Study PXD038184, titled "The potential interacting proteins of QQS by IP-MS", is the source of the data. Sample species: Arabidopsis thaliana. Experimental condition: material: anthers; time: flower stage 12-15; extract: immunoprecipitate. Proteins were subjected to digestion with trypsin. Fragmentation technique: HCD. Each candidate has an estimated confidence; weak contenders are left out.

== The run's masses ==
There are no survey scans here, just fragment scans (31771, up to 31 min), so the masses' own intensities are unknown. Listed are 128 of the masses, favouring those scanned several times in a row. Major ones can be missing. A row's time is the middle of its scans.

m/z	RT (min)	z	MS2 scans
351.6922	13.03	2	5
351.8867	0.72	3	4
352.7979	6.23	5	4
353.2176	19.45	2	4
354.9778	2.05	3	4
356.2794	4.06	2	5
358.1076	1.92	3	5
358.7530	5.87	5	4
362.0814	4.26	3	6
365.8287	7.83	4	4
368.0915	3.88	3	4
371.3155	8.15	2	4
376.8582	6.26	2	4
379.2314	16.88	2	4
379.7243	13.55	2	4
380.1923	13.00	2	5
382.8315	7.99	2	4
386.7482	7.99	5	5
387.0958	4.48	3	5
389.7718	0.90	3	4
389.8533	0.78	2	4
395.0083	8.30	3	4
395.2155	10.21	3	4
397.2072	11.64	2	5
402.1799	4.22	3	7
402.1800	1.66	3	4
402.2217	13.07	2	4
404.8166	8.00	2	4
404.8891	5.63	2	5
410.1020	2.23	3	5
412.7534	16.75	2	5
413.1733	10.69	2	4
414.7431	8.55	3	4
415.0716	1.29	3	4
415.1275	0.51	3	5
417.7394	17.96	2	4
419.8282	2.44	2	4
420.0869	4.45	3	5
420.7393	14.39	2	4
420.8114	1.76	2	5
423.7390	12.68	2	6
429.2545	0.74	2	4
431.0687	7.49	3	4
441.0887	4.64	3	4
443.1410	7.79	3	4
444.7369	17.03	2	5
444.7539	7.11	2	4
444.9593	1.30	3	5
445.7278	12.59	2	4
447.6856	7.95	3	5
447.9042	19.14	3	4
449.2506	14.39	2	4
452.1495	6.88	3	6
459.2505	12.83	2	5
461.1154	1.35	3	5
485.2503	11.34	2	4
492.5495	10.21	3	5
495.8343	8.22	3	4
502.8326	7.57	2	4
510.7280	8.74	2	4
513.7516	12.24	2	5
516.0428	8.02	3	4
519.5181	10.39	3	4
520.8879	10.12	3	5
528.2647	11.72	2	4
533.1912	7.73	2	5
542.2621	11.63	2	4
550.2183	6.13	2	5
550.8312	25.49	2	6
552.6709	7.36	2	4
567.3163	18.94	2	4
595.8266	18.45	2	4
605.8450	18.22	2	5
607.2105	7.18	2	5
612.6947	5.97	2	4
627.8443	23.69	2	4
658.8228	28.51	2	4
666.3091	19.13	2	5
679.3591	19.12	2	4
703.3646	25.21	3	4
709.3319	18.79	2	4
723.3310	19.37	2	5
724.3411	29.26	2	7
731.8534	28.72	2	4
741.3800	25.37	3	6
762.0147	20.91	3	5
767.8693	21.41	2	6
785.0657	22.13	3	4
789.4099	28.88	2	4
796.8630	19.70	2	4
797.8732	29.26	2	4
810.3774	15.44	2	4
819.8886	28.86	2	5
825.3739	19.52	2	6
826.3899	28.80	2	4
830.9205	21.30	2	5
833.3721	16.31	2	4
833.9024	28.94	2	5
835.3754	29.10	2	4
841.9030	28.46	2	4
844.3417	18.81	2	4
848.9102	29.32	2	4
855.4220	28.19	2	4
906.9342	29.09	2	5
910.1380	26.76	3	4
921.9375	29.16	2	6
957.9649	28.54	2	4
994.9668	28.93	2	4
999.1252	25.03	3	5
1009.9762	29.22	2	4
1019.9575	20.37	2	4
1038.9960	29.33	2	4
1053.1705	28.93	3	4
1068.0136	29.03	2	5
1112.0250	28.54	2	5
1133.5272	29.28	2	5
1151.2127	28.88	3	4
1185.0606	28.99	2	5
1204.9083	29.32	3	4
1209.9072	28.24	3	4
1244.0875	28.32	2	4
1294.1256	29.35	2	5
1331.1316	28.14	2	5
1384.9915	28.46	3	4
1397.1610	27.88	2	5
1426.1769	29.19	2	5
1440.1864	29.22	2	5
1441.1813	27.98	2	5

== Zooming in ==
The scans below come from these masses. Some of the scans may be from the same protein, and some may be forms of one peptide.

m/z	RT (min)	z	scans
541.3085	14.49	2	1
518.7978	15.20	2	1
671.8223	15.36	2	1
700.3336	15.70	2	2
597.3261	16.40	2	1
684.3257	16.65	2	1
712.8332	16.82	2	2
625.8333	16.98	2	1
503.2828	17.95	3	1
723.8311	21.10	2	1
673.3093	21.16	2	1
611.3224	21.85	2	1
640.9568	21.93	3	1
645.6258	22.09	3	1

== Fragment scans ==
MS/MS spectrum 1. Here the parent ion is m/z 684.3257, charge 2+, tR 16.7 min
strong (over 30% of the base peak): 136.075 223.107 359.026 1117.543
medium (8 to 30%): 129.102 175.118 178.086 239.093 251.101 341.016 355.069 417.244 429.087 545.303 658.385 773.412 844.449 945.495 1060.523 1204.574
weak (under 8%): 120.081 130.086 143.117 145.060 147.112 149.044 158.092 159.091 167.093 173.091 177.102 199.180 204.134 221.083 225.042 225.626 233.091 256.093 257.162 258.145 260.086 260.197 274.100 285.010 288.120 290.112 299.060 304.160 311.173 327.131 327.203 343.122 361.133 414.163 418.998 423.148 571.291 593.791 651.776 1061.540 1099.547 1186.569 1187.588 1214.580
Putative peptide: YSGDTADLQLER
Confidence: 99%
From: Tubulin beta-5 chain (TUBB5, P29513)
Ion assignments: imm(Y) (136.08) | SG internal (145.06) | y1-NH3 (158.09) | TA internal (173.09) | y1 (175.12) | a2 (223.11) | b2-H2O (233.09) | b2 (251.10) | GDT-H2O internal (256.09) | SGD internal (260.09) | GDT internal (274.10) | DTA internal (288.12) | b3-H2O (290.11) | y2 (304.16) | SGDT internal (361.13) | y3 (417.24) | b4 (423.15) | y4 (545.30) | y11-H2O^2+ (593.79) | y5 (658.39) | y6 (773.41) | y7 (844.45) | y8 (945.50) | y9 (1060.52) | y10 (1117.54) | y11-H2O (1186.57) | y11 (1204.57)

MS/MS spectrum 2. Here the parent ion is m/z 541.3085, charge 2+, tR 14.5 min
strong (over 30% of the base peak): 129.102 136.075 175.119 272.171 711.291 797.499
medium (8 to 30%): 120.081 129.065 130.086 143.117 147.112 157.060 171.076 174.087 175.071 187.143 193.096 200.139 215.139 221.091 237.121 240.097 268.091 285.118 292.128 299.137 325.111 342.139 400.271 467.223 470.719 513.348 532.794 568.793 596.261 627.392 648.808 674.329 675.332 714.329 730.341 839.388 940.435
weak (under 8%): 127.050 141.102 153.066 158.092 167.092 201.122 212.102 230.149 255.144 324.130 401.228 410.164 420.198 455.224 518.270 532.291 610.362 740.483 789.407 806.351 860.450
Putative peptide: (fo)-QQGLNIKPR
Confidence: 90%
From: Sucrose synthase 1 (SUS1, P49040)
Ion assignments: a1 (129.07) | b1 (157.06) | y1-NH3 (158.09) | y1 (175.12) | y2-NH3 (255.14) | b2-NH3 (268.09) | y2 (272.17) | b2 (285.12) | b3-H2O (324.13) | b3-NH3 (325.11) | b3 (342.14) | b4 (455.22) | y4 (513.35) | prec-NH3^2+ (532.79) | y5-NH3 (610.36) | y5 (627.39) | y6 (740.48) | y7 (797.50)

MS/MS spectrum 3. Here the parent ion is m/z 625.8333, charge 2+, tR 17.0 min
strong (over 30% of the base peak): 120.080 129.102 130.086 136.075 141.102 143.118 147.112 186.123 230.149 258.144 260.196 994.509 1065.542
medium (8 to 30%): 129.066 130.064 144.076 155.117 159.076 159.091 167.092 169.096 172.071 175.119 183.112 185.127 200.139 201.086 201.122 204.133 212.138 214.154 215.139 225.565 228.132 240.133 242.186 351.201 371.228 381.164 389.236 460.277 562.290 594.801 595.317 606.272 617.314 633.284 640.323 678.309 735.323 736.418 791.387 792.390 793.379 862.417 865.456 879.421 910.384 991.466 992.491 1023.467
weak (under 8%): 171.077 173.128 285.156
Putative peptide: (cam)-KAEEYLAELK
Confidence: 75%
Close rivals: K(cam)AEEYLAELK (10%)
From: Sucrose synthase 1 (SUS1, P49040)
Ion assignments under the best match: y1-H2O (129.10) | y1-NH3 (130.09) | imm(Y) (136.08) | y1 (147.11) | b1 (186.12) | b2-NH3 (240.13) | y2-H2O (242.19) | y2 (260.20) | y3-H2O (371.23) | y3 (389.24) | y4 (460.28) | prec-NH3^2+ (617.31) | b5 (678.31) | y6 (736.42) | b6 (791.39) | b7 (862.42) | y7 (865.46) | b8 (991.47) | y8 (994.51) | y9 (1065.54)

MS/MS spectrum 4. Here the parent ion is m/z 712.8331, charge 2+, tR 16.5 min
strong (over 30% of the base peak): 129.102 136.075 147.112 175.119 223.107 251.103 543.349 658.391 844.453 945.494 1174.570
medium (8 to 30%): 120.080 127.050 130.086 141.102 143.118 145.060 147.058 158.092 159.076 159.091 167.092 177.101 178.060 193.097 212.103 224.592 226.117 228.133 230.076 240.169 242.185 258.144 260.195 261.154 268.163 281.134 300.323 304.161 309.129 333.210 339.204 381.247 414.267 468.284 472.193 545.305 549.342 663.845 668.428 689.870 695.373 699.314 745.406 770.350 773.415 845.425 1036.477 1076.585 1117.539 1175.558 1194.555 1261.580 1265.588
Against scan 1, this peptide measures about 57.01 Da heavier. Shared peaks include that scan's b2, y1, y2, y4, y5, y6, y7 and y8. Shifted by that mass: scan 1's y9 to 1117.54, y10 to 1174.57.
Putative peptide: YSGD(cam)TADLQLER
Confidence: 90%
From: Tubulin beta-5 chain (TUBB5, P29513)
Ion assignments: imm(Y) (136.08) | y1-NH3 (158.09) | y1 (175.12) | a2 (223.11) | b2 (251.10) | y2 (304.16) | y4 (545.31) | y5 (658.39) | y6 (773.42) | y7 (844.45) | y8 (945.49) | y9 (1117.54) | y10 (1174.57)

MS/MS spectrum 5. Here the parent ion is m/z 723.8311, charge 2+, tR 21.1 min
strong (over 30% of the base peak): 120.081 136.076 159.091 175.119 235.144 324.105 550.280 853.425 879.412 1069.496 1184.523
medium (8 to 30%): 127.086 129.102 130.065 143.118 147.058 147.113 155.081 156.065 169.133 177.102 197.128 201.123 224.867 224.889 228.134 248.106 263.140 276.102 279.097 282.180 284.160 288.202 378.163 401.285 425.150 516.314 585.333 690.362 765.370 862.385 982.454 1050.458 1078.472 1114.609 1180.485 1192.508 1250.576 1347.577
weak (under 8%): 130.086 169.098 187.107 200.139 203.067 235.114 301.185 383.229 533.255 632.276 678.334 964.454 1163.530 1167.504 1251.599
Putative peptide: VYDSEYC(pam)DILR
Confidence: 90%
From: Sucrose synthase 1 (SUS1, P49040)
Ion assignments: imm(Y) (136.08) | y1 (175.12) | DS internal (203.07) | a2 (235.14) | b2 (263.14) | YD internal (279.10) | y2 (288.20) | b3 (378.16) | y3 (401.29) | y4 (516.31) | y5 (690.36) | y6 (853.43) | y7-H2O (964.45) | y7 (982.45) | y8 (1069.50) | y9-NH3 (1167.50) | y9 (1184.52) | y10 (1347.58)

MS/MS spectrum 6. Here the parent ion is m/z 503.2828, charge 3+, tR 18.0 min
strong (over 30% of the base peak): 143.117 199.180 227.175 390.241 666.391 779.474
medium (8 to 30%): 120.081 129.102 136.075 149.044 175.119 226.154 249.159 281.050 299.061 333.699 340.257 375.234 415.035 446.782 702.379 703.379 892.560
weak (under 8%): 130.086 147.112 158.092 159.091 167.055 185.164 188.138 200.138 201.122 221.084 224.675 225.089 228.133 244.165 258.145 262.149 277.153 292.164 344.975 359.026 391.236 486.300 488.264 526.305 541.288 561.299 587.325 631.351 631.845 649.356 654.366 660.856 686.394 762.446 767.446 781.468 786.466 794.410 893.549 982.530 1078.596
Putative peptide: (cam)-IQNLNTLQHTLR
Confidence: 40%
Close rivals: other (60%)
From: Sucrose synthase 1 (SUS1, P49040), if the peptide is right
Ion assignments: a1 (143.12) | y1-NH3 (158.09) | y1 (175.12) | y5 (654.37) | y11-NH3^2+ (660.86) | y6 (767.45) | b8 (982.53) | y9-NH3 (1078.60)

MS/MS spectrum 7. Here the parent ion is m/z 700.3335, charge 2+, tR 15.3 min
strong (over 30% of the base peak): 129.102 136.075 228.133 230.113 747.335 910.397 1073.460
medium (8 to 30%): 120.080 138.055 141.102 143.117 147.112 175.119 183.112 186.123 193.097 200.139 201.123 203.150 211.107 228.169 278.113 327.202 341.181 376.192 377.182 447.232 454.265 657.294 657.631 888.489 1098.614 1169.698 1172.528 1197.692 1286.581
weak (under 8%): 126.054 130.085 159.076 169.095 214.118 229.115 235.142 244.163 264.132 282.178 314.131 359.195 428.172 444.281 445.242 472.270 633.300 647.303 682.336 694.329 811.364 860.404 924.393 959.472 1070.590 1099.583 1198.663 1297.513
Putative peptide: INVYYNE(cam)ASGGR
Confidence: 75%
Close rivals: other (25%)
From: Tubulin beta-5 chain (TUBB5, P29513) (or a close relative), if the peptide is right
Ion assignments: imm(Y) (136.08) | AS internal (159.08) | y1 (175.12) | NV-CO internal (186.12) | a2 (200.14) | b2-NH3 (211.11) | NV internal (214.12) | b2 (228.13) | YN internal (278.11) | b3 (327.20) | y4 (376.19) | NVY internal (377.18) | y5 (447.23) | y7 (747.34) | y8 (910.40) | y9 (1073.46) | y10 (1172.53) | y11 (1286.58)

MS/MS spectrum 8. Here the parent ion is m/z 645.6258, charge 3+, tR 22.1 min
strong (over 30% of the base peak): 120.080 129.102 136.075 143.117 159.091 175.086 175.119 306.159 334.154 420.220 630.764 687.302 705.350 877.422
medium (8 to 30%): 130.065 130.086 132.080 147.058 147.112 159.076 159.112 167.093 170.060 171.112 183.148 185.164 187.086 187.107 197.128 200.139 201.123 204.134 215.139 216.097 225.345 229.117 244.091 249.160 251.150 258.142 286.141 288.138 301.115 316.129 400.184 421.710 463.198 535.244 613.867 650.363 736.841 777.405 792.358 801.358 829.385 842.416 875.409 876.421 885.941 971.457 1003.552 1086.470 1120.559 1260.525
Putative peptide: FWEVIC(pam)DEHGIDSTGR
Confidence: 90%
From: Tubulin beta-5 chain (TUBB5, P29513)
Ion assignments: imm(F) (120.08) | GI-CO internal (143.12) | TG internal (159.08) | imm(W) (159.09) | GI internal (171.11) | y1 (175.12) | EV-CO internal (201.12) | EV internal (229.12) | GID internal (286.14) | IC(pam) internal (288.14) | a2 (306.16) | WE internal (316.13) | b2 (334.15) | y4 (420.22) | y8^2+ (421.71) | b3 (463.20) | y5 (535.24) | y11^2+ (630.76) | y12^2+ (687.30) | y7 (705.35) | y13^2+ (736.84) | y14-H2O^2+ (792.36) | y14^2+ (801.36) | y8 (842.42) | y9 (971.46) | y10 (1086.47) | y11 (1260.53)

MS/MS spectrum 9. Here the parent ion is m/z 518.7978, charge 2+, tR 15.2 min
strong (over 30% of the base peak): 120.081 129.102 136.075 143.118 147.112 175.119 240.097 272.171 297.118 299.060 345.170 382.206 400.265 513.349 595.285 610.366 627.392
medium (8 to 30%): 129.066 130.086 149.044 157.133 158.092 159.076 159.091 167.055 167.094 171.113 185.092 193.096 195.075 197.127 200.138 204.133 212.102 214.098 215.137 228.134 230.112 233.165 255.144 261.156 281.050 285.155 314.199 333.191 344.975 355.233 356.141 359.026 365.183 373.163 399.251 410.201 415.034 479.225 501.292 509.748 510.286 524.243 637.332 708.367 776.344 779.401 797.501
Relative to scan 2, the neutral mass is about 45.02 Da lighter. The peaks in common include scan 2's y1, y2, y4, y5 and y7. Moved by the same mass: scan 2's b2 to 240.10, b3 to 297.12, b4 to 410.20.
Putative peptide: (pyro)-QQGLNIKPR
Confidence: 99%
From: Sucrose synthase 1 (SUS1, P49040)
Ion assignments: GL-CO internal (143.12) | y1-NH3 (158.09) | GL internal (171.11) | y1 (175.12) | LN-CO internal (200.14) | a2 (212.10) | LN internal (228.13) | b2 (240.10) | y2-NH3 (255.14) | y2 (272.17) | GLN internal (285.16) | b3 (297.12) | y5^2+ (314.20) | a4 (382.21) | y7^2+ (399.25) | y3 (400.27) | b4 (410.20) | prec-NH3^2+ (510.29) | y4 (513.35) | b5 (524.24) | y5-NH3 (610.37) | y5 (627.39) | b6 (637.33) | y7 (797.50)

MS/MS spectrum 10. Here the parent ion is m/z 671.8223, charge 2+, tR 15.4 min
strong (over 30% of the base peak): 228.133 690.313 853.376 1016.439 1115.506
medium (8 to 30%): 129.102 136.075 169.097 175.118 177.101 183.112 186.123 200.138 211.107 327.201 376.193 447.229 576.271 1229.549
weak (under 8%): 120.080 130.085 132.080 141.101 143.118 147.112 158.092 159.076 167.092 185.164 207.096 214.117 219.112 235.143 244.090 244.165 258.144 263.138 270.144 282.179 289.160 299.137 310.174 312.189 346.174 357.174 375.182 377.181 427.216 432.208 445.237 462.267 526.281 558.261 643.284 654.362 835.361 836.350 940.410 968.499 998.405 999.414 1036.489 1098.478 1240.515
Putative peptide: INVYYNEASGGR
Confidence: 99%
From: Tubulin beta-5 chain (TUBB5, P29513) (or a close relative)
Ion assignments: imm(Y) (136.08) | y1-NH3 (158.09) | AS internal (159.08) | y1 (175.12) | NV-CO internal (186.12) | a2 (200.14) | b2-NH3 (211.11) | NV internal (214.12) | b2 (228.13) | VY-CO internal (235.14) | NE internal (244.09) | VY internal (263.14) | y3 (289.16) | b3-NH3 (310.17) | b3 (327.20) | y4 (376.19) | NVY internal (377.18) | y5 (447.23) | y10^2+ (558.26) | y6 (576.27) | y7 (690.31) | y8-H2O (835.36) | y8-NH3 (836.35) | y8 (853.38) | y9-NH3 (999.41) | y9 (1016.44) | y10-NH3 (1098.48) | y10 (1115.51) | y11 (1229.55)

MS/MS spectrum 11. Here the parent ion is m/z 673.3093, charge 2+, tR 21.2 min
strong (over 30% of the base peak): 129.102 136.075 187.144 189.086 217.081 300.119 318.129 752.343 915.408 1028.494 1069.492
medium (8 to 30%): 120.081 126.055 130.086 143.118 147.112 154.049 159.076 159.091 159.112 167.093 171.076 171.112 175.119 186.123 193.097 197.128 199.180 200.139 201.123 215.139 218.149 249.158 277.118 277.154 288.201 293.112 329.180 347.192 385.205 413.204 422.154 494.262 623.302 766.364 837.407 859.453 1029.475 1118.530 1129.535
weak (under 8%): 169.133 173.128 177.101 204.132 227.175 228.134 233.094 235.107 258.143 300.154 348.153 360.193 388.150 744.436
Putative peptide: SETLYEEFEAK
Confidence: 99%
From: Sucrose synthase 1 (SUS1, P49040)
Ion assignments: imm(F) (120.08) | y1-H2O (129.10) | y1-NH3 (130.09) | imm(Y) (136.08) | y1 (147.11) | TL-CO internal (187.14) | a2 (189.09) | TL-H2O internal (197.13) | y2-H2O (200.14) | y2-NH3 (201.12) | TL internal (215.14) | b2 (217.08) | y2 (218.15) | LY-CO internal (249.16) | EF internal (277.12) | LY internal (277.15) | YE internal (293.11) | b3-H2O (300.12) | b3 (318.13) | y3-H2O (329.18) | y3 (347.19) | FEA internal (348.15) | b4-H2O (413.20) | YEE internal (422.15) | y4 (494.26) | y5 (623.30) | y6 (752.34) | y7 (915.41) | y8 (1028.49) | y9 (1129.54)

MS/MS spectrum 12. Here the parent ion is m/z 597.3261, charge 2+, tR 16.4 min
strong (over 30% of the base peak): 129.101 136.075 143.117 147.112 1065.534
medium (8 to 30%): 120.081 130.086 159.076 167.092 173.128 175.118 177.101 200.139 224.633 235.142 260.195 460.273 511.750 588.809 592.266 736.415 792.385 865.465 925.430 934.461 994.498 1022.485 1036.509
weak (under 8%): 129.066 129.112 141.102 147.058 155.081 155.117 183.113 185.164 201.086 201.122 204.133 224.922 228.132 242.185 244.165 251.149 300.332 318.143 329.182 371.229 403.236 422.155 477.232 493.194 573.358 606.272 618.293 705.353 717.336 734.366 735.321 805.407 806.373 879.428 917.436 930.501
Putative peptide: KAEEYLAELK
Confidence: 99%
From: Sucrose synthase 1 (SUS1, P49040)
Ion assignments: y1-H2O (129.10) | y1-NH3 (130.09) | imm(Y) (136.08) | y1 (147.11) | b2-NH3 (183.11) | b2 (200.14) | y2-H2O (242.19) | y2 (260.20) | b3 (329.18) | y3-H2O (371.23) | EEY internal (422.16) | y4 (460.27) | EYLA internal (477.23) | y5 (573.36) | prec-NH3^2+ (588.81) | b6-NH3 (717.34) | b6 (734.37) | y6 (736.42) | b7 (805.41) | y7 (865.47) | b8-NH3 (917.44) | b8 (934.46) | y8 (994.50) | y9 (1065.53)

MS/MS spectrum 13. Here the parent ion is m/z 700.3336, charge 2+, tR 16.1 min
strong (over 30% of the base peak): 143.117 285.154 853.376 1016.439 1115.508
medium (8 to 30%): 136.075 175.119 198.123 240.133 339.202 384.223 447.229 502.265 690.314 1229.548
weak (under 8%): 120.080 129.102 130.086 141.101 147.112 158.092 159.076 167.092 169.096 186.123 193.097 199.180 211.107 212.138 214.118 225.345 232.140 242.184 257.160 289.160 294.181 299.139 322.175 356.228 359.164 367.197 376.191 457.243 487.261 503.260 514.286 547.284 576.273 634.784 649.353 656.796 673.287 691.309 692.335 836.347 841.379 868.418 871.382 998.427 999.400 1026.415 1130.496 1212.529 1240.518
Relative to scan 10, this peptide measures about 57.02 Da heavier. The peaks in common include scan 10's y4, y5, y6, y7, y8, y9, y10 and y11. Moved by the same mass: scan 10's b2 to 285.15, b3 to 384.22.
Putative peptide: (cam)-INVYYNEASGGR
Confidence: 80%
Close rivals: other (20%)
From: Tubulin beta-5 chain (TUBB5, P29513) (or a close relative), if the peptide is right
Ion assignments: imm(Y) (136.08) | a1 (143.12) | y1-NH3 (158.09) | AS internal (159.08) | y1 (175.12) | NV-CO internal (186.12) | NV internal (214.12) | y2 (232.14) | a2 (257.16) | b2 (285.15) | y3 (289.16) | a3 (356.23) | y4-NH3 (359.16) | b3-NH3 (367.20) | y4 (376.19) | b3 (384.22) | y5 (447.23) | b4 (547.28) | y6 (576.27) | y7-NH3 (673.29) | y7 (690.31) | b5-H2O (692.34) | y8-NH3 (836.35) | y8 (853.38) | y9-H2O (998.43) | y9 (1016.44) | y10 (1115.51) | y11-NH3 (1212.53) | y11 (1229.55)

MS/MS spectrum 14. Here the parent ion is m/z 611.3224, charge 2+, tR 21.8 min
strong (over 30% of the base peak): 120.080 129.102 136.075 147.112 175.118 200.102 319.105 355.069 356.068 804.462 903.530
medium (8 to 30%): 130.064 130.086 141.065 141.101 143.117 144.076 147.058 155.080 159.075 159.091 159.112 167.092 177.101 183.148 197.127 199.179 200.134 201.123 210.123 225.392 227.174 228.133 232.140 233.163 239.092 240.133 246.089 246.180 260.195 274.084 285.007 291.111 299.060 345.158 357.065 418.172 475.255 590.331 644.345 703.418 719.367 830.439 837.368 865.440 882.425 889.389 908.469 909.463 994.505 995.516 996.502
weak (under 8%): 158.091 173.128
Putative peptide: SAC(cam)SISQKGRK
Confidence: 25%
Close rivals: other (75%)
Ion assignments: y1-H2O (129.10) | y1-NH3 (130.09) | b2-H2O (141.07) | y1 (147.11) | b2 (159.08) | a3 (291.11) | b3 (319.11) | y6 (703.42) | y8 (903.53)

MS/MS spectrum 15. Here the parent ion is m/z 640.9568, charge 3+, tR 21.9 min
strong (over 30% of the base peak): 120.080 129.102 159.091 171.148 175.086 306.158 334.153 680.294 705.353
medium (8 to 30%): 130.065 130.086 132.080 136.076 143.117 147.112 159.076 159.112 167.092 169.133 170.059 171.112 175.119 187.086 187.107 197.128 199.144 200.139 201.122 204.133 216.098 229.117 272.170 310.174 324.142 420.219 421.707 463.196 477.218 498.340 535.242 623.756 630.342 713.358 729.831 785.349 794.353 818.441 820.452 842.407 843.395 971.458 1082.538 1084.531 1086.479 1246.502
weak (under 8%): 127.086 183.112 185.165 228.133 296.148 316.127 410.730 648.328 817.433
Compared with scan 8, the neutral mass is about 14.01 Da lighter. The peaks in common include scan 8's y1, y4, y5, y7, y8, y8^2+, y9 and y10. Moved by the same mass, divided by the ion's charge: that scan's y11 to 1246.50, y11^2+ to 623.76, y12^2+ to 680.29, y13^2+ to 729.83, y14^2+ to 794.35.
Putative peptide: FWEVIC(cam)DEHGIDSTGR
Confidence: 99%
From: Tubulin beta-5 chain (TUBB5, P29513)
Ion assignments: imm(F) (120.08) | GI-CO internal (143.12) | TG internal (159.08) | imm(W) (159.09) | GI internal (171.11) | y1 (175.12) | EV-CO internal (201.12) | EV internal (229.12) | a2 (306.16) | WE internal (316.13) | b2 (334.15) | y4 (420.22) | y8^2+ (421.71) | b3 (463.20) | y9-H2O^2+ (477.22) | y5 (535.24) | y11^2+ (623.76) | y6 (648.33) | y12^2+ (680.29) | y7 (705.35) | y13^2+ (729.83) | y14-H2O^2+ (785.35) | y14^2+ (794.35) | y8 (842.41) | y9 (971.46) | y10 (1086.48) | y11 (1246.50)

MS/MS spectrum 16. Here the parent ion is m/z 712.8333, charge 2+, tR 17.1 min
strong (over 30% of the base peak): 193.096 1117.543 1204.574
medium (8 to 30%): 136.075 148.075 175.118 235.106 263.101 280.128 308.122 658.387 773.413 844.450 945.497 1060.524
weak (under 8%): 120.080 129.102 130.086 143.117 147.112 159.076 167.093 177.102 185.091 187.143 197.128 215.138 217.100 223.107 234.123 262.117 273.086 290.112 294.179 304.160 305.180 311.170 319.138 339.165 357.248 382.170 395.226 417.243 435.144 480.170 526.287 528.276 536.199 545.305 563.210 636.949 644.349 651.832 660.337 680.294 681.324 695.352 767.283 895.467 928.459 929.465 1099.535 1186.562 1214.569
The same precursor as scan 4. A modification may sit on another residue here, which would move the fragments between the two sites. Shared peaks include that scan's y1, y2, y4, y5, y6, y7 and y8.
Putative peptide: (cam)-YSGDTADLQLER
Confidence: 70%
Close rivals: other (30%)
From: Tubulin beta-5 chain (TUBB5, P29513), if the peptide is right
Ion assignments: imm(Y) (136.08) | y1 (175.12) | a1 (193.10) | a2 (280.13) | b2-H2O (290.11) | y2 (304.16) | b2 (308.12) | y3 (417.24) | b4 (480.17) | y4-NH3 (528.28) | y4 (545.31) | b5-H2O (563.21) | y5 (658.39) | b7 (767.28) | y6 (773.41) | y7 (844.45) | y8 (945.50) | y9 (1060.52) | y10-H2O (1099.54) | y10 (1117.54) | y11-H2O (1186.56) | y11 (1204.57)

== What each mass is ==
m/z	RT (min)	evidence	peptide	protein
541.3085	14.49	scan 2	(fo)-QQGLNIKPR	SUS1
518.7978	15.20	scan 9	(pyro)-QQGLNIKPR	SUS1
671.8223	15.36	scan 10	INVYYNEASGGR	TUBB5 (or a close relative)
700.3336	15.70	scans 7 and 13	(cam)-INVYYNEASGGR (uncertain)	TUBB5 (or a close relative), if the peptide is right
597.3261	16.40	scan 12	KAEEYLAELK	SUS1
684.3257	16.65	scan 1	YSGDTADLQLER	TUBB5
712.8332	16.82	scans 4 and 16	YSGD(cam)TADLQLER	TUBB5
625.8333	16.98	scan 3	(cam)-KAEEYLAELK (site uncertain)	SUS1
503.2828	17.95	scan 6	(cam)-IQNLNTLQHTLR (only a guess)	SUS1, if the peptide is right
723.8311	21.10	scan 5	VYDSEYC(pam)DILR	SUS1
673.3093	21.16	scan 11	SETLYEEFEAK	SUS1
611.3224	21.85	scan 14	SAC(cam)SISQKGRK (only a guess)	-
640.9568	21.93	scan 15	FWEVIC(cam)DEHGIDSTGR	TUBB5
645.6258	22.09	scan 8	FWEVIC(pam)DEHGIDSTGR	TUBB5

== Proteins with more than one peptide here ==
- Scans 1, 4, 8, 10 and 15: 3 peptides of Tubulin beta-5 chain (TUBB5, P29513). These scans cover residues 20-59 of its 449 residues. 1 of the peptides could also come from a close relative. Scans 7, 13 and 16 may belong here too.
- Scans 2, 3, 5, 9, 11 and 12: 4 peptides of Sucrose synthase 1 (SUS1, P49040). These scans cover residues 212-232, 325-333 and 356-366 of its 808 residues. Scan 6 may belong here too.